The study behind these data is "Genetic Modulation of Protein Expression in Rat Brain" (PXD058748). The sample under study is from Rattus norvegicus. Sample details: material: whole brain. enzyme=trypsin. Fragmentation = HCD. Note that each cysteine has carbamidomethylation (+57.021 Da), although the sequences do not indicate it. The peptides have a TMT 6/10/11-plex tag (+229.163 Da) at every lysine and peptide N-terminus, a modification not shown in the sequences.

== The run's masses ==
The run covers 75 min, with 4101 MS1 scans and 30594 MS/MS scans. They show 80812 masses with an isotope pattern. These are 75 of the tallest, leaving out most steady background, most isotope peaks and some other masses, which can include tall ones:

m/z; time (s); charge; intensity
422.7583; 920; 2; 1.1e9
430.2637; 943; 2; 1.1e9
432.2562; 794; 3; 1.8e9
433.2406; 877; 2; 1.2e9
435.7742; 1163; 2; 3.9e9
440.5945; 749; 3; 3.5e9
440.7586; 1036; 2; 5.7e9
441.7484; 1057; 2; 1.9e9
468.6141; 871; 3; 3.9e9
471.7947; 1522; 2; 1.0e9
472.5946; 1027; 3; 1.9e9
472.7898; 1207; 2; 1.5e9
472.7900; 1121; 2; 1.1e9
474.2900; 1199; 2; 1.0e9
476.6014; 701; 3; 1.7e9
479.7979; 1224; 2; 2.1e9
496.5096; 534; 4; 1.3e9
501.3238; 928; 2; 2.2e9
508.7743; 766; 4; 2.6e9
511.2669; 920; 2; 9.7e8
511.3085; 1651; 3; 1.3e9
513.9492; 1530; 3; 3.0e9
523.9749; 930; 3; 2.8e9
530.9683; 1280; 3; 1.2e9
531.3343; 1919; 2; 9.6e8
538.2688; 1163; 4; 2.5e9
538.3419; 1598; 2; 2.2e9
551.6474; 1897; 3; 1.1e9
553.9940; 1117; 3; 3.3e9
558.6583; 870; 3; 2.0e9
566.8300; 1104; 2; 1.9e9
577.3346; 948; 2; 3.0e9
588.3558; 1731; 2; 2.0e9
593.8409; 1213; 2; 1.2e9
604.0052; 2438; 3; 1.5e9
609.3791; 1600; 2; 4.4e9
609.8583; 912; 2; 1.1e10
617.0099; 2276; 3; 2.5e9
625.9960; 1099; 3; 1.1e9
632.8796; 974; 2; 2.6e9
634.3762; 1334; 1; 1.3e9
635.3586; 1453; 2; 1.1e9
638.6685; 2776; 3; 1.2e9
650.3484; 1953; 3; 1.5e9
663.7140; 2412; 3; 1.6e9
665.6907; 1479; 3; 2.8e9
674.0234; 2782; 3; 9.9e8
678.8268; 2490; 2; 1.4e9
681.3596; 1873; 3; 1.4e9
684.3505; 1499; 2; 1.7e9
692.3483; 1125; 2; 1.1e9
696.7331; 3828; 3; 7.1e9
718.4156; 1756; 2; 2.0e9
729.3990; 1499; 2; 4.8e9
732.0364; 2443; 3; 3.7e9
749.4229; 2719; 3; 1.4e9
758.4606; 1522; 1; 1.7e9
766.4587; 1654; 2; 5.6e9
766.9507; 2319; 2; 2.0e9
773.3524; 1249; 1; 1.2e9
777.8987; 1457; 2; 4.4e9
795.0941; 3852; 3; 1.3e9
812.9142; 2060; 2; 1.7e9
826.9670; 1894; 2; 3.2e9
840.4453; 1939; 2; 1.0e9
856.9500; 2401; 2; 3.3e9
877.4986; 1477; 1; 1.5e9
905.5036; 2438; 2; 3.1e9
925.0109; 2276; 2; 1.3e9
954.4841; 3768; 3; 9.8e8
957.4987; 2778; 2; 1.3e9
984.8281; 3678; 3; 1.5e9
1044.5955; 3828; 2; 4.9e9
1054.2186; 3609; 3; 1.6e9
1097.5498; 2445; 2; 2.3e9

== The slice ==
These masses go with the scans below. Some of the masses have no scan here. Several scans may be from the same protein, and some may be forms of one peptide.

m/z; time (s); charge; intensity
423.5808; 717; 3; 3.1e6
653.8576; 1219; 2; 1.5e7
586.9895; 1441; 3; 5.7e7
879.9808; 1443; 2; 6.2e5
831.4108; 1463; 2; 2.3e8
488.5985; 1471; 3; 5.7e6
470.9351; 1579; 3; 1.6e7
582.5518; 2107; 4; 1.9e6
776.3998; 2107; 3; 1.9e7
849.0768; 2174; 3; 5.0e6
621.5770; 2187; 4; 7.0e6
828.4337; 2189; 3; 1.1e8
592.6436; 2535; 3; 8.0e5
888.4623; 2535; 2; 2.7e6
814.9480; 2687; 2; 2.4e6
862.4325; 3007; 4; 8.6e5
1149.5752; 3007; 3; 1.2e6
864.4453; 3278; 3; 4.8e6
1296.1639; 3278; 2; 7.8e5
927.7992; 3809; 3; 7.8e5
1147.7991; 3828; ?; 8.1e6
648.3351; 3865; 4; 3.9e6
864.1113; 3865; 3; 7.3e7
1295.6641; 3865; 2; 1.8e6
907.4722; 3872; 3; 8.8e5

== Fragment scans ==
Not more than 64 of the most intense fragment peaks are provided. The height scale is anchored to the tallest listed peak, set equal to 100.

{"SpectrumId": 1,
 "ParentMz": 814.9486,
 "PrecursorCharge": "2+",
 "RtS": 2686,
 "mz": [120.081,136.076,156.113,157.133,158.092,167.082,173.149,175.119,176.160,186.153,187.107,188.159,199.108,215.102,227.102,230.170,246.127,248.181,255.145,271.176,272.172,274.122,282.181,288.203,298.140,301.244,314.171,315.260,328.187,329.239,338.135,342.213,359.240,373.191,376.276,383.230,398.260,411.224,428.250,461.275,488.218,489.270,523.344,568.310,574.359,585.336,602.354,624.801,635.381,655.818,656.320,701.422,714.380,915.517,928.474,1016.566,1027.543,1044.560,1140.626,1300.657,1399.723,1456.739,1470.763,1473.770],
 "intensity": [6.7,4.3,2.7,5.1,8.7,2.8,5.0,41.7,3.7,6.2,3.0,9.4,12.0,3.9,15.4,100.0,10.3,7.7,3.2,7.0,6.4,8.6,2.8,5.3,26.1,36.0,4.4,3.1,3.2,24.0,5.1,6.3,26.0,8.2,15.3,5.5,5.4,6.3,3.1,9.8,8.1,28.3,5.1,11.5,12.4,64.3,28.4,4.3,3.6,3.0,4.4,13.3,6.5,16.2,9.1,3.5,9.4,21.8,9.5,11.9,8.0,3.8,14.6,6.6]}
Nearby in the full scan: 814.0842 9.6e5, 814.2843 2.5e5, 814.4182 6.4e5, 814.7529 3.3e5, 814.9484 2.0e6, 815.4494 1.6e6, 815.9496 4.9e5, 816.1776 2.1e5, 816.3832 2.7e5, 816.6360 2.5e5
Possible sequences:
- VCLVDVEPEALR, very strong
From: MAGUK p55 subfamily member 3 (Mpp3, O88954)
Annotated peaks:
mz,ion
158.092,y1-17
175.119,y1
187.107,internal-VD-28
199.108,internal-EP-28
215.102,internal-VD
227.102,internal-EP
230.170,intact tag
246.127,internal-CL-28
271.176,y2-17
274.122,internal-CL
288.203,y2
298.140,internal-PEA
301.244,a1
314.171,internal-VDV
328.187,internal-LVD
329.239,b1
342.213,y3-17
359.240,y3
373.191,internal-CLV
411.224,internal-PEAL
461.275,a2
488.218,internal-CLVD
489.270,b2
568.310,y5-17
574.359,a3
585.336,y5
602.354,b3
701.422,b4
714.380,y6
915.517,b6
928.474,y8
1016.566,a7
1027.543,y9
1044.560,b7
1140.626,y10
1300.657,y11

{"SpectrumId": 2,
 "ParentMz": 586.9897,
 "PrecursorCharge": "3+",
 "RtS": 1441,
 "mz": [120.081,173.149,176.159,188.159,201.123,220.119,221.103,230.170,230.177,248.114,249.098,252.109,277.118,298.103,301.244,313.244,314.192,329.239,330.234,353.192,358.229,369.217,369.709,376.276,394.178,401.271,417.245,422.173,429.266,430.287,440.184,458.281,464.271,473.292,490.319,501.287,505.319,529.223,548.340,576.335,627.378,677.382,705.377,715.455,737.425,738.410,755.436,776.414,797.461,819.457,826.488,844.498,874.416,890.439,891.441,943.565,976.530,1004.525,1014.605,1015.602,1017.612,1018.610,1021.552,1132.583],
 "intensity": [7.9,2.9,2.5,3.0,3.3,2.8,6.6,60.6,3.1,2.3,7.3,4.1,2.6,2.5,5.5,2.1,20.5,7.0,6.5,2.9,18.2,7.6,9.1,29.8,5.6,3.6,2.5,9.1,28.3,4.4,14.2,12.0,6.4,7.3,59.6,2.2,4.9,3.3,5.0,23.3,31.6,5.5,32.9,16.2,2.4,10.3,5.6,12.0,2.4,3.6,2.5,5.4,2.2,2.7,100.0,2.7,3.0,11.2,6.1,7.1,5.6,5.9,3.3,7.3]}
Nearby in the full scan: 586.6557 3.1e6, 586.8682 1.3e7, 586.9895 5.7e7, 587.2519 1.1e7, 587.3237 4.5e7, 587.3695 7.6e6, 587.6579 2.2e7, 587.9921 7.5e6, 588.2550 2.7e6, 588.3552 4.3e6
Possible sequences:
- QAFEADIQHNK, very strong
From: MAGUK p55 subfamily member 3 (Mpp3, O88954)
Annotated peaks:
mz,ion
120.081,immonium F
230.170,intact tag
252.109,internal-HN
277.118,internal-FE
314.192,y3(2+)
330.234,a1
358.229,b1
369.709,y4-17(2+)
376.276,y1
401.271,a2
429.266,b2
473.292,y2-17
490.319,y2
548.340,a3
576.335,b3
627.378,y3
677.382,a4
705.377,b4
737.425,y4-18
738.410,y4-17
755.436,y4
776.414,b5
874.416,b6-17
891.441,b6
976.530,a7
1004.525,b7
1132.583,b8

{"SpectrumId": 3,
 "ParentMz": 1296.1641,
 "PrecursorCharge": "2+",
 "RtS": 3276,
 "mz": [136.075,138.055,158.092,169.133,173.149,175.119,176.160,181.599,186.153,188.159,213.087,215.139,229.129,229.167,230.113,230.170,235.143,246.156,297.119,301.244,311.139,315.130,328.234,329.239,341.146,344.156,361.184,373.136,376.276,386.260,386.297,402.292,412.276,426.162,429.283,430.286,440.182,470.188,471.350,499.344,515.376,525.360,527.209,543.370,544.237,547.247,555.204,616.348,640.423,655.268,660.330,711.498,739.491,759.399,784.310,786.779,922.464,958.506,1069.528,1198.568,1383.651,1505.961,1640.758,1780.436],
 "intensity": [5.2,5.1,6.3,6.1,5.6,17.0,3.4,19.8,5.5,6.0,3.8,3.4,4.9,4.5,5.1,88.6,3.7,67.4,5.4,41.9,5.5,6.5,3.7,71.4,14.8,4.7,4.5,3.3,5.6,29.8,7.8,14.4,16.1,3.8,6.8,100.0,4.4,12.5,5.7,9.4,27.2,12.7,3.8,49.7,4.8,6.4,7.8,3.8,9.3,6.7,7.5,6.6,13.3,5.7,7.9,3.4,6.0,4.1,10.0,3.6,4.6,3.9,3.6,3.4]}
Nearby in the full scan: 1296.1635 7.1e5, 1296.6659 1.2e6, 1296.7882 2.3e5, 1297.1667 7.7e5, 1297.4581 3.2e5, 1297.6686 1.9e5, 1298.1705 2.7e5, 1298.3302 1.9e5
Possible sequences:
- VTLPVPDQEGQEFYVLGEDAR, very strong
From: UBX domain protein 6 (Ubxn6, A0A0G2K012)
Annotated peaks:
mz,ion
136.075,immonium Y
158.092,y1-17
175.119,y1
213.087,internal-PD
215.139,internal-TL
229.129,y2-17
230.170,intact tag
246.156,y2
297.119,internal-QEG-18
301.244,a1
311.139,internal-FY
315.130,internal-QEG
329.239,b1
341.146,internal-PDQ
344.156,y3-17
361.184,y3
373.136,internal-DQE
402.292,a2
412.276,b2-18
430.286,b2
440.182,internal-EFY
470.188,internal-PDQE
515.376,a3
525.360,b3-18
527.209,internal-PDQEG
543.370,b3
547.247,y5
640.423,b4
655.268,internal-PDQEGQ
660.330,y6
711.498,a5
739.491,b5
759.399,y7
922.464,y8
1069.528,y9
1198.568,y10
1383.651,y12
1640.758,y14

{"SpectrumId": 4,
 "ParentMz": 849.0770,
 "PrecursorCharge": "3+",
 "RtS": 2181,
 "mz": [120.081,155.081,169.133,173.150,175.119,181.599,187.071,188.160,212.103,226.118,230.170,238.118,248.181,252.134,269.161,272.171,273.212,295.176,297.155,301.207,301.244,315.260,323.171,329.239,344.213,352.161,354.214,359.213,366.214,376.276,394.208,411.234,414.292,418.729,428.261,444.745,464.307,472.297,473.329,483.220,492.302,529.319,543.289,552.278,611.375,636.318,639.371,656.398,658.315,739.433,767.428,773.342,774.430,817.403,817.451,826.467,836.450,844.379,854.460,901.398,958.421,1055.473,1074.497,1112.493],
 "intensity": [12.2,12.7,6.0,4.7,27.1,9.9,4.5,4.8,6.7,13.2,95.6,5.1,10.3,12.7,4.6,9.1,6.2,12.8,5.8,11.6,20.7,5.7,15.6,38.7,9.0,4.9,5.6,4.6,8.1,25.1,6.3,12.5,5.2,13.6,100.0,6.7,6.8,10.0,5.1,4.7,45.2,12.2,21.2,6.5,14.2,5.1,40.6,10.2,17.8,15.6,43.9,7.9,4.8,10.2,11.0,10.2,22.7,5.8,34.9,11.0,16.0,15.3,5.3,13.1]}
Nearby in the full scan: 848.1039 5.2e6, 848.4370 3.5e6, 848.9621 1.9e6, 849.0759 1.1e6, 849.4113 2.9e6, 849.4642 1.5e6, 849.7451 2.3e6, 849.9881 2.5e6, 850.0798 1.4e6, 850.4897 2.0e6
Possible sequences:
- VYFQSPPGAAGEGPGGADDDGPVR, very strong
From: Protein phosphatase 1 regulatory subunit 14B (Ppp1r14b, Q8K3F3)
Annotated peaks:
mz,ion
120.081,immonium F
155.081,internal-PG
175.119,y1
187.071,internal-GE
212.103,internal-GPG
226.118,internal-PGA
230.170,intact tag
252.134,internal-PPG
297.155,internal-PGAA
301.244,a1
323.171,internal-PPGA
329.239,b1
354.214,y3-17
394.208,internal-PPGAA
411.234,y4-17
428.261,y4
464.307,a2
483.220,internal-PGAAGE
492.302,b2
543.289,y5
611.375,a3
639.371,b3
658.315,y6
739.433,a4
767.428,b4
773.342,y7
826.467,a5
836.450,b5-18
844.379,y8
854.460,b5
901.398,y9
958.421,y10
1055.473,y11
1112.493,y12

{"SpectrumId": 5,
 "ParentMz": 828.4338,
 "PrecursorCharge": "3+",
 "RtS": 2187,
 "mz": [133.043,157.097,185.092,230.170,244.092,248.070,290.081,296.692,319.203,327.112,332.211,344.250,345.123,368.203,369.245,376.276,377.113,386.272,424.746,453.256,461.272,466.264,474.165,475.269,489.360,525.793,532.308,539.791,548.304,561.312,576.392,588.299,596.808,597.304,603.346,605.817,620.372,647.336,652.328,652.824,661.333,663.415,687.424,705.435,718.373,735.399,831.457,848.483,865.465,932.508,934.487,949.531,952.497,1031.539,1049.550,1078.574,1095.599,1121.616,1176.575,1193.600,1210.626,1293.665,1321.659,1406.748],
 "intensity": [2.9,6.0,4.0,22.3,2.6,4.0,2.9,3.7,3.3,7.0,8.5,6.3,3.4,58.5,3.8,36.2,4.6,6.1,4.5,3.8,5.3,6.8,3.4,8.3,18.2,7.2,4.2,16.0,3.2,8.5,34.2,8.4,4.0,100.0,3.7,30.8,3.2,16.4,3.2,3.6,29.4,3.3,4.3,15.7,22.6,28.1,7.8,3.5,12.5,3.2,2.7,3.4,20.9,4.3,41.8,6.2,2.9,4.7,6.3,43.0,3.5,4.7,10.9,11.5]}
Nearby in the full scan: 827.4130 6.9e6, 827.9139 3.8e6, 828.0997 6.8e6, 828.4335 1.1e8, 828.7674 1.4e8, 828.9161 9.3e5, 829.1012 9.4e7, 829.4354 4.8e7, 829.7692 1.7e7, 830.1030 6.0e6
Possible sequences:
- RYADLTEDQLPSCESLK, very strong
From: Phosphoglycerate mutase 1 (Pgam1, P25113)
Annotated peaks:
mz,ion
133.043,immonium C(cam)
157.097,internal-PS-28
185.092,internal-PS
230.170,intact tag
244.092,internal-DQ
248.070,internal-SC
290.081,internal-CE
327.112,internal-PSC-18
345.123,internal-PSC
368.203,b4(2+)
376.276,y1
377.113,internal-SCE
386.272,b1
424.746,b5(2+)
466.264,b6-18(2+)
474.165,internal-PSCE
475.269,b6(2+)
489.360,y2
532.308,b2-17
539.791,b7(2+)
576.392,y3
588.299,b8-18(2+)
597.304,b8(2+)
603.346,b3-17
620.372,b3
652.328,b9-18(2+)
652.824,b9-17(2+)
661.333,b9(2+)
687.424,y4-18
705.435,y4
718.373,b4-17
735.399,b4
831.457,b5-17
848.483,b5
865.465,y5
932.508,b6-17
934.487,y6-18
949.531,b6
952.497,y6
1031.539,y7-18
1049.550,y7
1078.574,b7
1176.575,b8-17
1193.600,b8
1293.665,a9
1321.659,b9

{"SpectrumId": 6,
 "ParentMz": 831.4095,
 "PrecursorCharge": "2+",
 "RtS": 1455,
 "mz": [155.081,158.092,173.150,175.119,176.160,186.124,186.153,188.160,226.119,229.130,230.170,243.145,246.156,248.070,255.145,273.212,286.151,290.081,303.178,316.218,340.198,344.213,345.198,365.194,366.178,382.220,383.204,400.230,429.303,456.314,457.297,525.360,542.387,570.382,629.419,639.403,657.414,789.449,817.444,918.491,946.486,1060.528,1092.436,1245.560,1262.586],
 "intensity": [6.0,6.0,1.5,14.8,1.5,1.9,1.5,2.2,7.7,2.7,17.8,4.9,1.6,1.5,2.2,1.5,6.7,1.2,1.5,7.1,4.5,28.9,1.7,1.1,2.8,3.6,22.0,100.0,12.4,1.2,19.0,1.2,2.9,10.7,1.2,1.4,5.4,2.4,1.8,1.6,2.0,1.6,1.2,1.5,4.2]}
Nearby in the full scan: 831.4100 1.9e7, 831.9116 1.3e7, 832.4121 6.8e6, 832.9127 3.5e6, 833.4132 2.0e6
Possible sequences:
- NLLSCENSDPGAR, very strong
From: Glutamate decarboxylase 1 (Gad1, P18088)
Annotated peaks:
mz,ion
155.081,internal-PG
158.092,y1-17
175.119,y1
226.119,internal-PGA
229.130,y2-17
230.170,intact tag
246.156,y2
248.070,internal-SC
286.151,y3-17
290.081,internal-CE
303.178,y3
316.218,a1
344.213,b1
382.220,y4-18
383.204,y4-17
400.230,y4
429.303,a2
457.297,b2
542.387,a3
570.382,b3
629.419,a4
639.403,b4-18
657.414,b4
789.449,a5
817.444,b5
918.491,a6
946.486,b6
1060.528,b7
1092.436,y10
1245.560,b9-17
1262.586,b9

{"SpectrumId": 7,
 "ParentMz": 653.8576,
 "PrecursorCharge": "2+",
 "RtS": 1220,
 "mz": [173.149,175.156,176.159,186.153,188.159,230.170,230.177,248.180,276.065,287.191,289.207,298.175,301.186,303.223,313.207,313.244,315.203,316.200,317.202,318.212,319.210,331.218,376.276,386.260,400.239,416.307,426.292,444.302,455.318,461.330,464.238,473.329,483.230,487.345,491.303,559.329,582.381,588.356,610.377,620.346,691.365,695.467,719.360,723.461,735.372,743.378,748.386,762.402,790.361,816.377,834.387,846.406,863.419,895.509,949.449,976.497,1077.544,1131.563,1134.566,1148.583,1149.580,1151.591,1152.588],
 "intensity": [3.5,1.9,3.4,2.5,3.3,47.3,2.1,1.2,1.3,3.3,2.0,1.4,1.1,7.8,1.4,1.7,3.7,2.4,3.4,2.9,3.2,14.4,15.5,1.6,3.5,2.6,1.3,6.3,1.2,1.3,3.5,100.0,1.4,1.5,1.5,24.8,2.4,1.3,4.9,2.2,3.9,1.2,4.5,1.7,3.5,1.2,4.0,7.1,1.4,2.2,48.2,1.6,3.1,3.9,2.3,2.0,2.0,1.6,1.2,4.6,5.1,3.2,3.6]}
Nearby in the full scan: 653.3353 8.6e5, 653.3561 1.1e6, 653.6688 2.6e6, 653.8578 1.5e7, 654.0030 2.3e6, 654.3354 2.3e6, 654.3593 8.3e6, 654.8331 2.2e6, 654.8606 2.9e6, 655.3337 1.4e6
Possible sequences:
- TLDCDPK, very strong
From: Glutamine synthetase (Glul, P09606)
Annotated peaks:
mz,ion
230.170,intact tag
276.065,internal-DC
303.223,a1
331.218,b1
376.276,y1
416.307,a2
426.292,b2-18
444.302,b2
455.318,y2-18
473.329,y2
559.329,b3
588.356,y3
691.365,a4
719.360,b4
748.386,y4
816.377,b5-18
834.387,b5
863.419,y5
976.497,y6

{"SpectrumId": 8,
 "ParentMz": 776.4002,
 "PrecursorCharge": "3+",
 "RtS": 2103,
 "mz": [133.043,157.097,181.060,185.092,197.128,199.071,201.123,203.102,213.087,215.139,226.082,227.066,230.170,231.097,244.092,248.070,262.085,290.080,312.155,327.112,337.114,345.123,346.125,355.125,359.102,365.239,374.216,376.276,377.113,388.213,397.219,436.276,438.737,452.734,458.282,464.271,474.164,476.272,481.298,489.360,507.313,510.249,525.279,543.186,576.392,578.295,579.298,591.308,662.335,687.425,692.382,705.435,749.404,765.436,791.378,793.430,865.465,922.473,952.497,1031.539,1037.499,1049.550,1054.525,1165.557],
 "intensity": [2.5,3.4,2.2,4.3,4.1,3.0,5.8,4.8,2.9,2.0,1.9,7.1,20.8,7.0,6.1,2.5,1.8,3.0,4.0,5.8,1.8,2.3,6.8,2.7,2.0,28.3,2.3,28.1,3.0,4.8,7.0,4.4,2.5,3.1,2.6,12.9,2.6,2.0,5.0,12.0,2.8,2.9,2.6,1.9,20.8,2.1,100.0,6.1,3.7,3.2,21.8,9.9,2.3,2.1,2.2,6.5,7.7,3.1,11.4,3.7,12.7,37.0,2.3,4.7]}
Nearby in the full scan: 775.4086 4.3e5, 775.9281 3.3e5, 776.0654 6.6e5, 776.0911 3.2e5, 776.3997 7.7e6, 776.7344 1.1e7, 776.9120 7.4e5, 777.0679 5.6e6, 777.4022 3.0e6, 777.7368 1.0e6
Relative to scan 5, the neutral mass is about 156.10 Da lighter. Shared peaks include scan 5's y1, y2, y3, y4, y5, y6 and y7. Shifted by that mass: that scan's b3 to 464.271 (b2 here), b4 to 579.298 (b3 here), b5 to 692.382 (b4 here), b6 to 793.430 (b5 here), b7 to 922.473 (b6 here).
Possible sequences:
- YADLTEDQLPSCESLK, very strong
From: Phosphoglycerate mutase 1 (Pgam1, P25113)
Annotated peaks:
mz,ion
133.043,immonium C(cam)
157.097,internal-PS-28
185.092,internal-PS
197.128,internal-LT-18
201.123,internal-SL
203.102,internal-TE-28
213.087,internal-TE-18
215.139,internal-LT
230.170,intact tag
231.097,internal-TE
244.092,internal-DQ
248.070,internal-SC
262.085,internal-CE-28
290.080,internal-CE
327.112,internal-PSC-18
345.123,internal-PSC
346.125,internal-TED
359.102,internal-SCE-18
365.239,a1
376.276,y1
377.113,internal-SCE
436.276,a2
464.271,b2
474.164,internal-PSCE
489.360,y2
525.279,y7(2+)
576.392,y3
579.298,b3
687.425,y4-18
692.382,b4
705.435,y4
765.436,a5
793.430,b5
865.465,y5
922.473,b6
952.497,y6
1031.539,y7-18
1037.499,b7
1049.550,y7
1165.557,b8

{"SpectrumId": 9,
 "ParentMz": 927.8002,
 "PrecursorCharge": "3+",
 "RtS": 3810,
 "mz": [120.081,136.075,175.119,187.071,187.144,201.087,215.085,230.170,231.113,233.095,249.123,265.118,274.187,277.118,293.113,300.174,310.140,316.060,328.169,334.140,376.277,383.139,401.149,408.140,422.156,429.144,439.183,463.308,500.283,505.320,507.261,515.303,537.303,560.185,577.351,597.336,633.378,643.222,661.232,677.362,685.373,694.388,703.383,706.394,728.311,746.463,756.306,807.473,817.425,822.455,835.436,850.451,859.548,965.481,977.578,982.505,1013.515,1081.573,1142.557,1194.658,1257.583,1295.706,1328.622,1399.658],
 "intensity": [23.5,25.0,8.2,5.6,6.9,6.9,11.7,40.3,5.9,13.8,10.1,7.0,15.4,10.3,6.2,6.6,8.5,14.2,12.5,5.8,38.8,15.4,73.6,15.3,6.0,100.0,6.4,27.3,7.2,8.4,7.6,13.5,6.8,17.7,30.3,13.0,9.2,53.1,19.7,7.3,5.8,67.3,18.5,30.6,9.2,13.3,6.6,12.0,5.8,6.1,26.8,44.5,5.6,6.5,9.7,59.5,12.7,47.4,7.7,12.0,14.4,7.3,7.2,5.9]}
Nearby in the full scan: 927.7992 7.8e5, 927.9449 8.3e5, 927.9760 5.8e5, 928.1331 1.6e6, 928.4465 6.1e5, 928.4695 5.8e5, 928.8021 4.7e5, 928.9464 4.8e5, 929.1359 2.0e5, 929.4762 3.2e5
Possible sequences:
- IGDSTFYEDAAEFEGLLPPPEVR, very strong
From: Sulfate anion transporter 1 (Slc26a1, P45380)
Annotated peaks:
mz,ion
120.081,immonium F
136.075,immonium Y
175.119,y1
230.170,intact tag
274.187,y2
334.140,internal-FEG
408.140,internal-YED
500.283,y4
515.303,b3
597.336,y5
677.362,y6-17
685.373,b5-18
694.388,y6
703.383,b5
807.473,y7
822.455,a6
850.451,b6
977.578,y9
1013.515,b7
1142.557,b8
1257.583,b9
1328.622,b10
1399.658,b11

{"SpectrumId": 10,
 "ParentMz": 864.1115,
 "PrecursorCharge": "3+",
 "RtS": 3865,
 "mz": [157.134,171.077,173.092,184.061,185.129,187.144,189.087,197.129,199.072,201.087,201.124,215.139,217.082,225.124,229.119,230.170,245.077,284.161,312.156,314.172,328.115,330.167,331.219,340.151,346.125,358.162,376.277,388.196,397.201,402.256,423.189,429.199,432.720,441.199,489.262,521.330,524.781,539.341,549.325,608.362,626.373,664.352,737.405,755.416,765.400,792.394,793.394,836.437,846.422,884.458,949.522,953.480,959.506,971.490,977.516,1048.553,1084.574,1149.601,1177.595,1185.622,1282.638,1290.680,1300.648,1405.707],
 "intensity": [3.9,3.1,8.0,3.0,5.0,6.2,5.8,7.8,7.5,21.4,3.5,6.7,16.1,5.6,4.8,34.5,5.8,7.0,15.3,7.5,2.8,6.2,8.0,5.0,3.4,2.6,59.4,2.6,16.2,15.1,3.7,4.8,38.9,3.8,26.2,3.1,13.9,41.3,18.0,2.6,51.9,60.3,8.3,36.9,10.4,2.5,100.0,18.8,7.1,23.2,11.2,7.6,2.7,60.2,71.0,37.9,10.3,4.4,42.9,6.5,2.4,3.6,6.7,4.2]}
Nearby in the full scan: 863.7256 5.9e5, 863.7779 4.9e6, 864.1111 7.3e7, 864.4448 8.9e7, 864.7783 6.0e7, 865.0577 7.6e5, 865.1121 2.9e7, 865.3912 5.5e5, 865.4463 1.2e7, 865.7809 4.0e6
Possible sequences:
- TAFDEAIAELDTLSEESYK, very strong
From: 14-3-3 protein zeta/delta (Ywhaz, P63102)
Annotated peaks:
mz,ion
157.134,internal-AI-28
173.092,internal-EA-28
185.129,internal-AI
187.144,internal-TL-28
189.087,internal-DT-28
197.129,internal-TL-18
199.072,internal-DT-18
201.087,internal-EA
201.124,internal-LS
215.139,internal-TL
217.082,internal-DT
229.119,internal-LD
230.170,intact tag
245.077,internal-DE
312.156,internal-LDT-18
314.172,internal-EAI
328.115,internal-SEE-18
330.167,internal-LDT
331.219,b1
340.151,internal-ELD-18
346.125,internal-SEE
358.162,internal-ELD
376.277,y1
402.256,b2
429.199,internal-DEAI
521.330,a3
539.341,y2
549.325,b3
608.362,y3-18
626.373,y3
664.352,b4
737.405,y4-18
755.416,y4
765.400,a5
793.394,b5
846.422,b6-18
884.458,y5
949.522,a7
953.480,y6-18
959.506,b7-18
971.490,y6
977.516,b7
1048.553,b8
1084.574,y7
1149.601,a9
1177.595,b9
1185.622,y8
1282.638,y9-18
1290.680,b10
1300.648,y9
1405.707,b11

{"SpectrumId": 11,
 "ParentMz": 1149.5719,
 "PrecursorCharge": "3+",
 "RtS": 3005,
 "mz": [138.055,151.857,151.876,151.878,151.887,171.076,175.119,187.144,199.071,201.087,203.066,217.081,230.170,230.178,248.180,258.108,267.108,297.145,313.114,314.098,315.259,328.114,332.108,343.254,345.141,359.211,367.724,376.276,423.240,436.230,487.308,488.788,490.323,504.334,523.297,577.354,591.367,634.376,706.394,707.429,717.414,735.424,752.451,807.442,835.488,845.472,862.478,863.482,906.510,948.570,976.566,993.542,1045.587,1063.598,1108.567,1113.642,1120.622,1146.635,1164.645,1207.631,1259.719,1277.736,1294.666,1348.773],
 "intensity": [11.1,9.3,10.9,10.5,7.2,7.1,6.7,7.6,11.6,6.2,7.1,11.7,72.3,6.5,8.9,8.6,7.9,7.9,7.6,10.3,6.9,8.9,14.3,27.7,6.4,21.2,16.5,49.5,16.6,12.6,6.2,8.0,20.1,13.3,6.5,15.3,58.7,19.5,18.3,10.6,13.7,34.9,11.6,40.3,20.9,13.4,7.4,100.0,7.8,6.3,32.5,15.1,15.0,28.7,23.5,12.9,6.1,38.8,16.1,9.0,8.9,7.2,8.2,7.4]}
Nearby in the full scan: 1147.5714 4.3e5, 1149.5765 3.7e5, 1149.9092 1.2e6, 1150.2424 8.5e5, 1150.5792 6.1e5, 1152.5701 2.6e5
Possible sequences:
- LFSGTQISTIAESEDSQESVDSVTDSQK, very strong
From: Isoform 2 of Cyclic AMP-responsive element-binding protein 1 (Creb1, P15337-1)
Annotated peaks:
mz,ion
199.071,internal-ES-18
201.087,internal-AE
203.066,internal-DS
217.081,internal-ES
230.170,intact tag
258.108,internal-QE
314.098,internal-SED-18
315.259,a1
332.108,internal-SED
343.254,b1
345.141,internal-SQE
376.276,y1
487.308,y2-17
490.323,b2
504.334,y2
577.354,b3
591.367,y3
634.376,b4
706.394,y4
707.429,a5
717.414,b5-18
735.424,b5
807.442,y5
835.488,a6
845.472,b6-18
863.482,b6
906.510,y6
948.570,a7
976.566,b7
993.542,y7
1045.587,b8-18
1063.598,b8
1108.567,y8
1146.635,b9-18
1164.645,b9
1207.631,y9
1259.719,b10-18
1277.736,b10
1294.666,y10
1348.773,b11

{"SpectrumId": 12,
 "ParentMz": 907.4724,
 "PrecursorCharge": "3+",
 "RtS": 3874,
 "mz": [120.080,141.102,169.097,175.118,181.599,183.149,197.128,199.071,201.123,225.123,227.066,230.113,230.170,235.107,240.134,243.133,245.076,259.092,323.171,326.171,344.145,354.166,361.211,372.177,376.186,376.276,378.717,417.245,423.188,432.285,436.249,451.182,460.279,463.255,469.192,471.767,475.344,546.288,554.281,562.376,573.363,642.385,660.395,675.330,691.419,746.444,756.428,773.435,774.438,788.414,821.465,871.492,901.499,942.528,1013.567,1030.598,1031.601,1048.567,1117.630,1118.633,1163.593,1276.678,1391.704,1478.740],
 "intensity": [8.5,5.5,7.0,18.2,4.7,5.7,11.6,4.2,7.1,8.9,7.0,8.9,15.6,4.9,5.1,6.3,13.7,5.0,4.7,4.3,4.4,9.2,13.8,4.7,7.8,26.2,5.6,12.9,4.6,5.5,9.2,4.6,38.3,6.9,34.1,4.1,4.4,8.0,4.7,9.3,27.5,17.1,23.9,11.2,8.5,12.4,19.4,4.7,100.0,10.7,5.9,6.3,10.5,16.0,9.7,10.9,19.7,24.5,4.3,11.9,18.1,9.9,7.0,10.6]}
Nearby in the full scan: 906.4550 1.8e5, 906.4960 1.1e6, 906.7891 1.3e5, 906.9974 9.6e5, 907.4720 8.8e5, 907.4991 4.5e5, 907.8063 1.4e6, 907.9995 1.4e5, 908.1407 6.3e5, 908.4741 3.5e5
Possible sequences:
- MVISNPAATQSDIDFLIEEIER, very strong
From: Glutamate decarboxylase 1 (Gad1, P18088)
Annotated peaks:
mz,ion
120.080,immonium F
141.102,internal-PA-28
169.097,internal-PA
175.118,y1
201.123,internal-IS
225.123,internal-IE-18
230.113,internal-TQ
230.170,intact tag
240.134,internal-PAA
243.133,internal-IE
259.092,internal-EE
344.145,internal-DID
354.166,internal-IEE-18
361.211,b1
372.177,internal-IEE
376.186,internal-IDF
417.245,y3
432.285,a2
460.279,b2
546.288,y4
573.363,b3
642.385,b4-18
660.395,b4
675.330,y5
746.444,a5
756.428,b5-18
774.438,b5
788.414,y6
871.492,b6
901.499,y7
942.528,b7
1013.567,b8
1048.567,y8
1163.593,y9
1276.678,y10
1391.704,y11
1478.740,y12

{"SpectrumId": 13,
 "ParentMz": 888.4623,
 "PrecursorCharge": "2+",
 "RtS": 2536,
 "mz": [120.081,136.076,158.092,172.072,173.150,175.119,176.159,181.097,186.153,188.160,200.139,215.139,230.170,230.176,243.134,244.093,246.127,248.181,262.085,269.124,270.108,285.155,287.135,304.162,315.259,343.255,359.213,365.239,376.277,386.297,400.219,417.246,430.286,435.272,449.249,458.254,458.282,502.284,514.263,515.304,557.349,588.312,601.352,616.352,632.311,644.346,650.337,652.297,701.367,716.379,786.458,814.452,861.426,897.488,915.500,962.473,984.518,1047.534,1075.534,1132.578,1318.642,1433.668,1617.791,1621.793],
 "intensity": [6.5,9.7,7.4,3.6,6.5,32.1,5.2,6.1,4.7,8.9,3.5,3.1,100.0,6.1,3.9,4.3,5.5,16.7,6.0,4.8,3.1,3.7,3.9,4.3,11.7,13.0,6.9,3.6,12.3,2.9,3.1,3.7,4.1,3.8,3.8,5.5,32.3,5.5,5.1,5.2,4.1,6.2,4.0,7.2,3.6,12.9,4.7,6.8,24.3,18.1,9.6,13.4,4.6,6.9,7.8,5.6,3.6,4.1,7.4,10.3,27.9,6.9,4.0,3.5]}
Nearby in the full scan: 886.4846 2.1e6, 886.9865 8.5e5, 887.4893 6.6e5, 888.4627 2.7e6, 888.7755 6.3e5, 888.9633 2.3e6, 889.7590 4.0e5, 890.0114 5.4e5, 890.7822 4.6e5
Possible sequences:
- LDGEGITCIGNLER, very strong
From: Leucine-rich repeat-containing protein 46 (Lrrc46, Q6AXZ2)
Annotated peaks:
mz,ion
158.092,y1-17
172.072,internal-GN
175.119,y1
215.139,internal-IT
230.170,intact tag
243.134,internal-LE
244.093,internal-GEG
262.085,internal-TC
285.155,internal-IGN
287.135,y2-17
304.162,y2
315.259,a1
343.255,b1
400.219,y3-17
417.246,y3
430.286,a2
458.282,b2
514.263,y4-17
515.304,b3
588.312,y5
616.352,a4
644.346,b4
701.367,b5
786.458,a6
814.452,b6
861.426,y7
897.488,b7-18
915.500,b7
962.473,y8
1047.534,a8
1075.534,b8
1132.578,y10
1318.642,y12
1433.668,y13

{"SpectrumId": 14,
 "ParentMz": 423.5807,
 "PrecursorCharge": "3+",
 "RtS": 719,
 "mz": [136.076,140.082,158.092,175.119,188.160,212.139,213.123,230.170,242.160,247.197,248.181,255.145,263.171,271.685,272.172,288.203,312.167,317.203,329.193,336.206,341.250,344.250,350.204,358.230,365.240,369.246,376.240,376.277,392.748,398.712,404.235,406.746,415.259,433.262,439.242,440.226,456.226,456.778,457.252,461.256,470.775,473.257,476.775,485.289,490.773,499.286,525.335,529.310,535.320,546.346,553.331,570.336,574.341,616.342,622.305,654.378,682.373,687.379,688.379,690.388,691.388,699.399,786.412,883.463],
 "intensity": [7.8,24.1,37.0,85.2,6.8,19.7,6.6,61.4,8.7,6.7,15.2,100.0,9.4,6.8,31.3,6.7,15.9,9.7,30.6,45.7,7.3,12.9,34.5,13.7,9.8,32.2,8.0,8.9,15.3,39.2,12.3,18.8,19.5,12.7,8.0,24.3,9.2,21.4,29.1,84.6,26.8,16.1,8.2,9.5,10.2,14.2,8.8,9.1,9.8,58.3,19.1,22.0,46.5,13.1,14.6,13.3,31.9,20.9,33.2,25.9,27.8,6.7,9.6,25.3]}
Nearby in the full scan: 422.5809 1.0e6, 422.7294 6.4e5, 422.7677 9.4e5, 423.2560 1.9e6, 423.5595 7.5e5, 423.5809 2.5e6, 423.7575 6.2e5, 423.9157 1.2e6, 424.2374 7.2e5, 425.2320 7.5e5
Possible sequences:
- RPSELQGPR, very strong
From: Family with sequence similarity 217, member B (Fam217b, D3ZSF0)
Annotated peaks:
mz,ion
158.092,y1-17
175.119,y1
230.170,intact tag
255.145,y2-17
272.172,y2
312.167,y3-17
329.193,y3
350.204,b4(2+)
406.746,b5(2+)
439.242,y4-18
440.226,y4-17
457.252,y4
470.775,b6(2+)
490.773,b7-17(2+)
499.286,b7(2+)
553.331,b3-17
570.336,y5
682.373,b4-17
699.399,b4
786.412,y7
883.463,y8

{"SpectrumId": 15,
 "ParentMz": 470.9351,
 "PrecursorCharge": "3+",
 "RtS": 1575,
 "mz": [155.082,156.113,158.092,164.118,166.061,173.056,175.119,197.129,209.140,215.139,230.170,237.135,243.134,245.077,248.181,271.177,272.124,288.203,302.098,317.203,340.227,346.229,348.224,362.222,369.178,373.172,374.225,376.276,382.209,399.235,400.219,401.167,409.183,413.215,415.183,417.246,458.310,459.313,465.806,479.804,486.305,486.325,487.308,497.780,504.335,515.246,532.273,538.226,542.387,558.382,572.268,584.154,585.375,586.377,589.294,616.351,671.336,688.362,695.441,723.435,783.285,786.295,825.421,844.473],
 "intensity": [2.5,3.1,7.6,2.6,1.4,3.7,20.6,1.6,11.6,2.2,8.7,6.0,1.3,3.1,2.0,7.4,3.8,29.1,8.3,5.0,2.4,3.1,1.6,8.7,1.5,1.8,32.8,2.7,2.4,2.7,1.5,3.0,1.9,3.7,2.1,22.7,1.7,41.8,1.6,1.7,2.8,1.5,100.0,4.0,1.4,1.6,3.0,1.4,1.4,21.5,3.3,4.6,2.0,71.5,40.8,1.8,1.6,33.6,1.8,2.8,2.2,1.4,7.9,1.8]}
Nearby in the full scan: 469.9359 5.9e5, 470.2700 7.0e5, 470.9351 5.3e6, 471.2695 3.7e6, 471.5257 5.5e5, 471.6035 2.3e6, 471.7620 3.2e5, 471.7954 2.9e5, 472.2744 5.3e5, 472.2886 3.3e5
Possible sequences:
- SGLVHVGDELR, very strong
From: MAGUK p55 subfamily member 3 (Mpp3, O88954)
Annotated peaks:
mz,ion
158.092,y1-17
173.056,internal-GD
175.119,y1
209.140,internal-VH-28
215.139,internal-EL-28
230.170,intact tag
237.135,internal-VH
243.134,internal-EL
245.077,internal-DE
271.177,y2-17
272.124,internal-VGD
288.203,y2
302.098,internal-GDE
317.203,b1
346.229,a2
362.222,b5(2+)
374.225,b2
399.235,y3-18
400.219,y3-17
401.167,internal-VGDE
409.183,internal-HVGD
413.215,y7(2+)
415.183,internal-GDEL
417.246,y3
459.313,a3
487.308,b3
497.780,b8(2+)
515.246,y4-17
532.273,y4
558.382,a4
572.268,y5-17
586.377,b4
589.294,y5
671.336,y6-17
688.362,y6
695.441,a5
723.435,b5
825.421,y7

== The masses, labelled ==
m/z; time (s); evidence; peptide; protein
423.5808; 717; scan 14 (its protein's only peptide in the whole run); RPSELQGPR; Fam217b (rests on one peptide)
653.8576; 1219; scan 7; TLDCDPK; Glul
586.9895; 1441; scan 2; QAFEADIQHNK; Mpp3
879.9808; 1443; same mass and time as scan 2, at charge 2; QAFEADIQHNK; Mpp3
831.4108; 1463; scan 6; NLLSCENSDPGAR; Gad1
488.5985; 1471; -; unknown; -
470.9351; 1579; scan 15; SGLVHVGDELR; Mpp3
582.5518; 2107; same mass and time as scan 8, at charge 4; YADLTEDQLPSCESLK; Pgam1
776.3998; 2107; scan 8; YADLTEDQLPSCESLK; Pgam1
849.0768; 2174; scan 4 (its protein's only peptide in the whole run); VYFQSPPGAAGEGPGGADDDGPVR; Ppp1r14b (rests on one peptide)
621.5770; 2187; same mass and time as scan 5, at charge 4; RYADLTEDQLPSCESLK; Pgam1
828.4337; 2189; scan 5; RYADLTEDQLPSCESLK; Pgam1
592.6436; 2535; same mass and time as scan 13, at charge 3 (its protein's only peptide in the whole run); LDGEGITCIGNLER; Lrrc46 (rests on one peptide)
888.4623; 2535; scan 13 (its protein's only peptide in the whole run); LDGEGITCIGNLER; Lrrc46 (rests on one peptide)
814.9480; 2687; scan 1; VCLVDVEPEALR; Mpp3
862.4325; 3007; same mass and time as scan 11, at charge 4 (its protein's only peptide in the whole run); LFSGTQISTIAESEDSQESVDSVTDSQK; Creb1 (rests on one peptide)
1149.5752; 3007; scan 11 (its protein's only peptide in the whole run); LFSGTQISTIAESEDSQESVDSVTDSQK; Creb1 (rests on one peptide)
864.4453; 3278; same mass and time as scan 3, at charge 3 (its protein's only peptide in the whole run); VTLPVPDQEGQEFYVLGEDAR; Ubxn6 (rests on one peptide)
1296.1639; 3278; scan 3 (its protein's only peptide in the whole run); VTLPVPDQEGQEFYVLGEDAR; Ubxn6 (rests on one peptide)
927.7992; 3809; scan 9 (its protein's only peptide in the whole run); IGDSTFYEDAAEFEGLLPPPEVR; Slc26a1 (rests on one peptide)
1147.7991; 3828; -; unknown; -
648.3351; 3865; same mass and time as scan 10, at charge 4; TAFDEAIAELDTLSEESYK; Ywhaz
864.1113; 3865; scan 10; TAFDEAIAELDTLSEESYK; Ywhaz
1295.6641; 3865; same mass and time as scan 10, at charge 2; TAFDEAIAELDTLSEESYK; Ywhaz
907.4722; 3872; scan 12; MVISNPAATQSDIDFLIEEIER; Gad1

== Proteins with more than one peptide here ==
- Scans 1, 2 and 15: 3 peptides of MAGUK p55 subfamily member 3 (Mpp3, O88954). These scans cover residues 174-184, 440-450 and 478-489 of its 585 residues.
- Scans 5 and 8: 2 peptides of Phosphoglycerate mutase 1 (Pgam1, P25113). These scans cover residues 141-157 of its 254 residues.
- Scans 6 and 12: 2 peptides of Glutamate decarboxylase 1 (Gad1, P18088). These scans cover residues 74-86 and 567-588 of its 593 residues.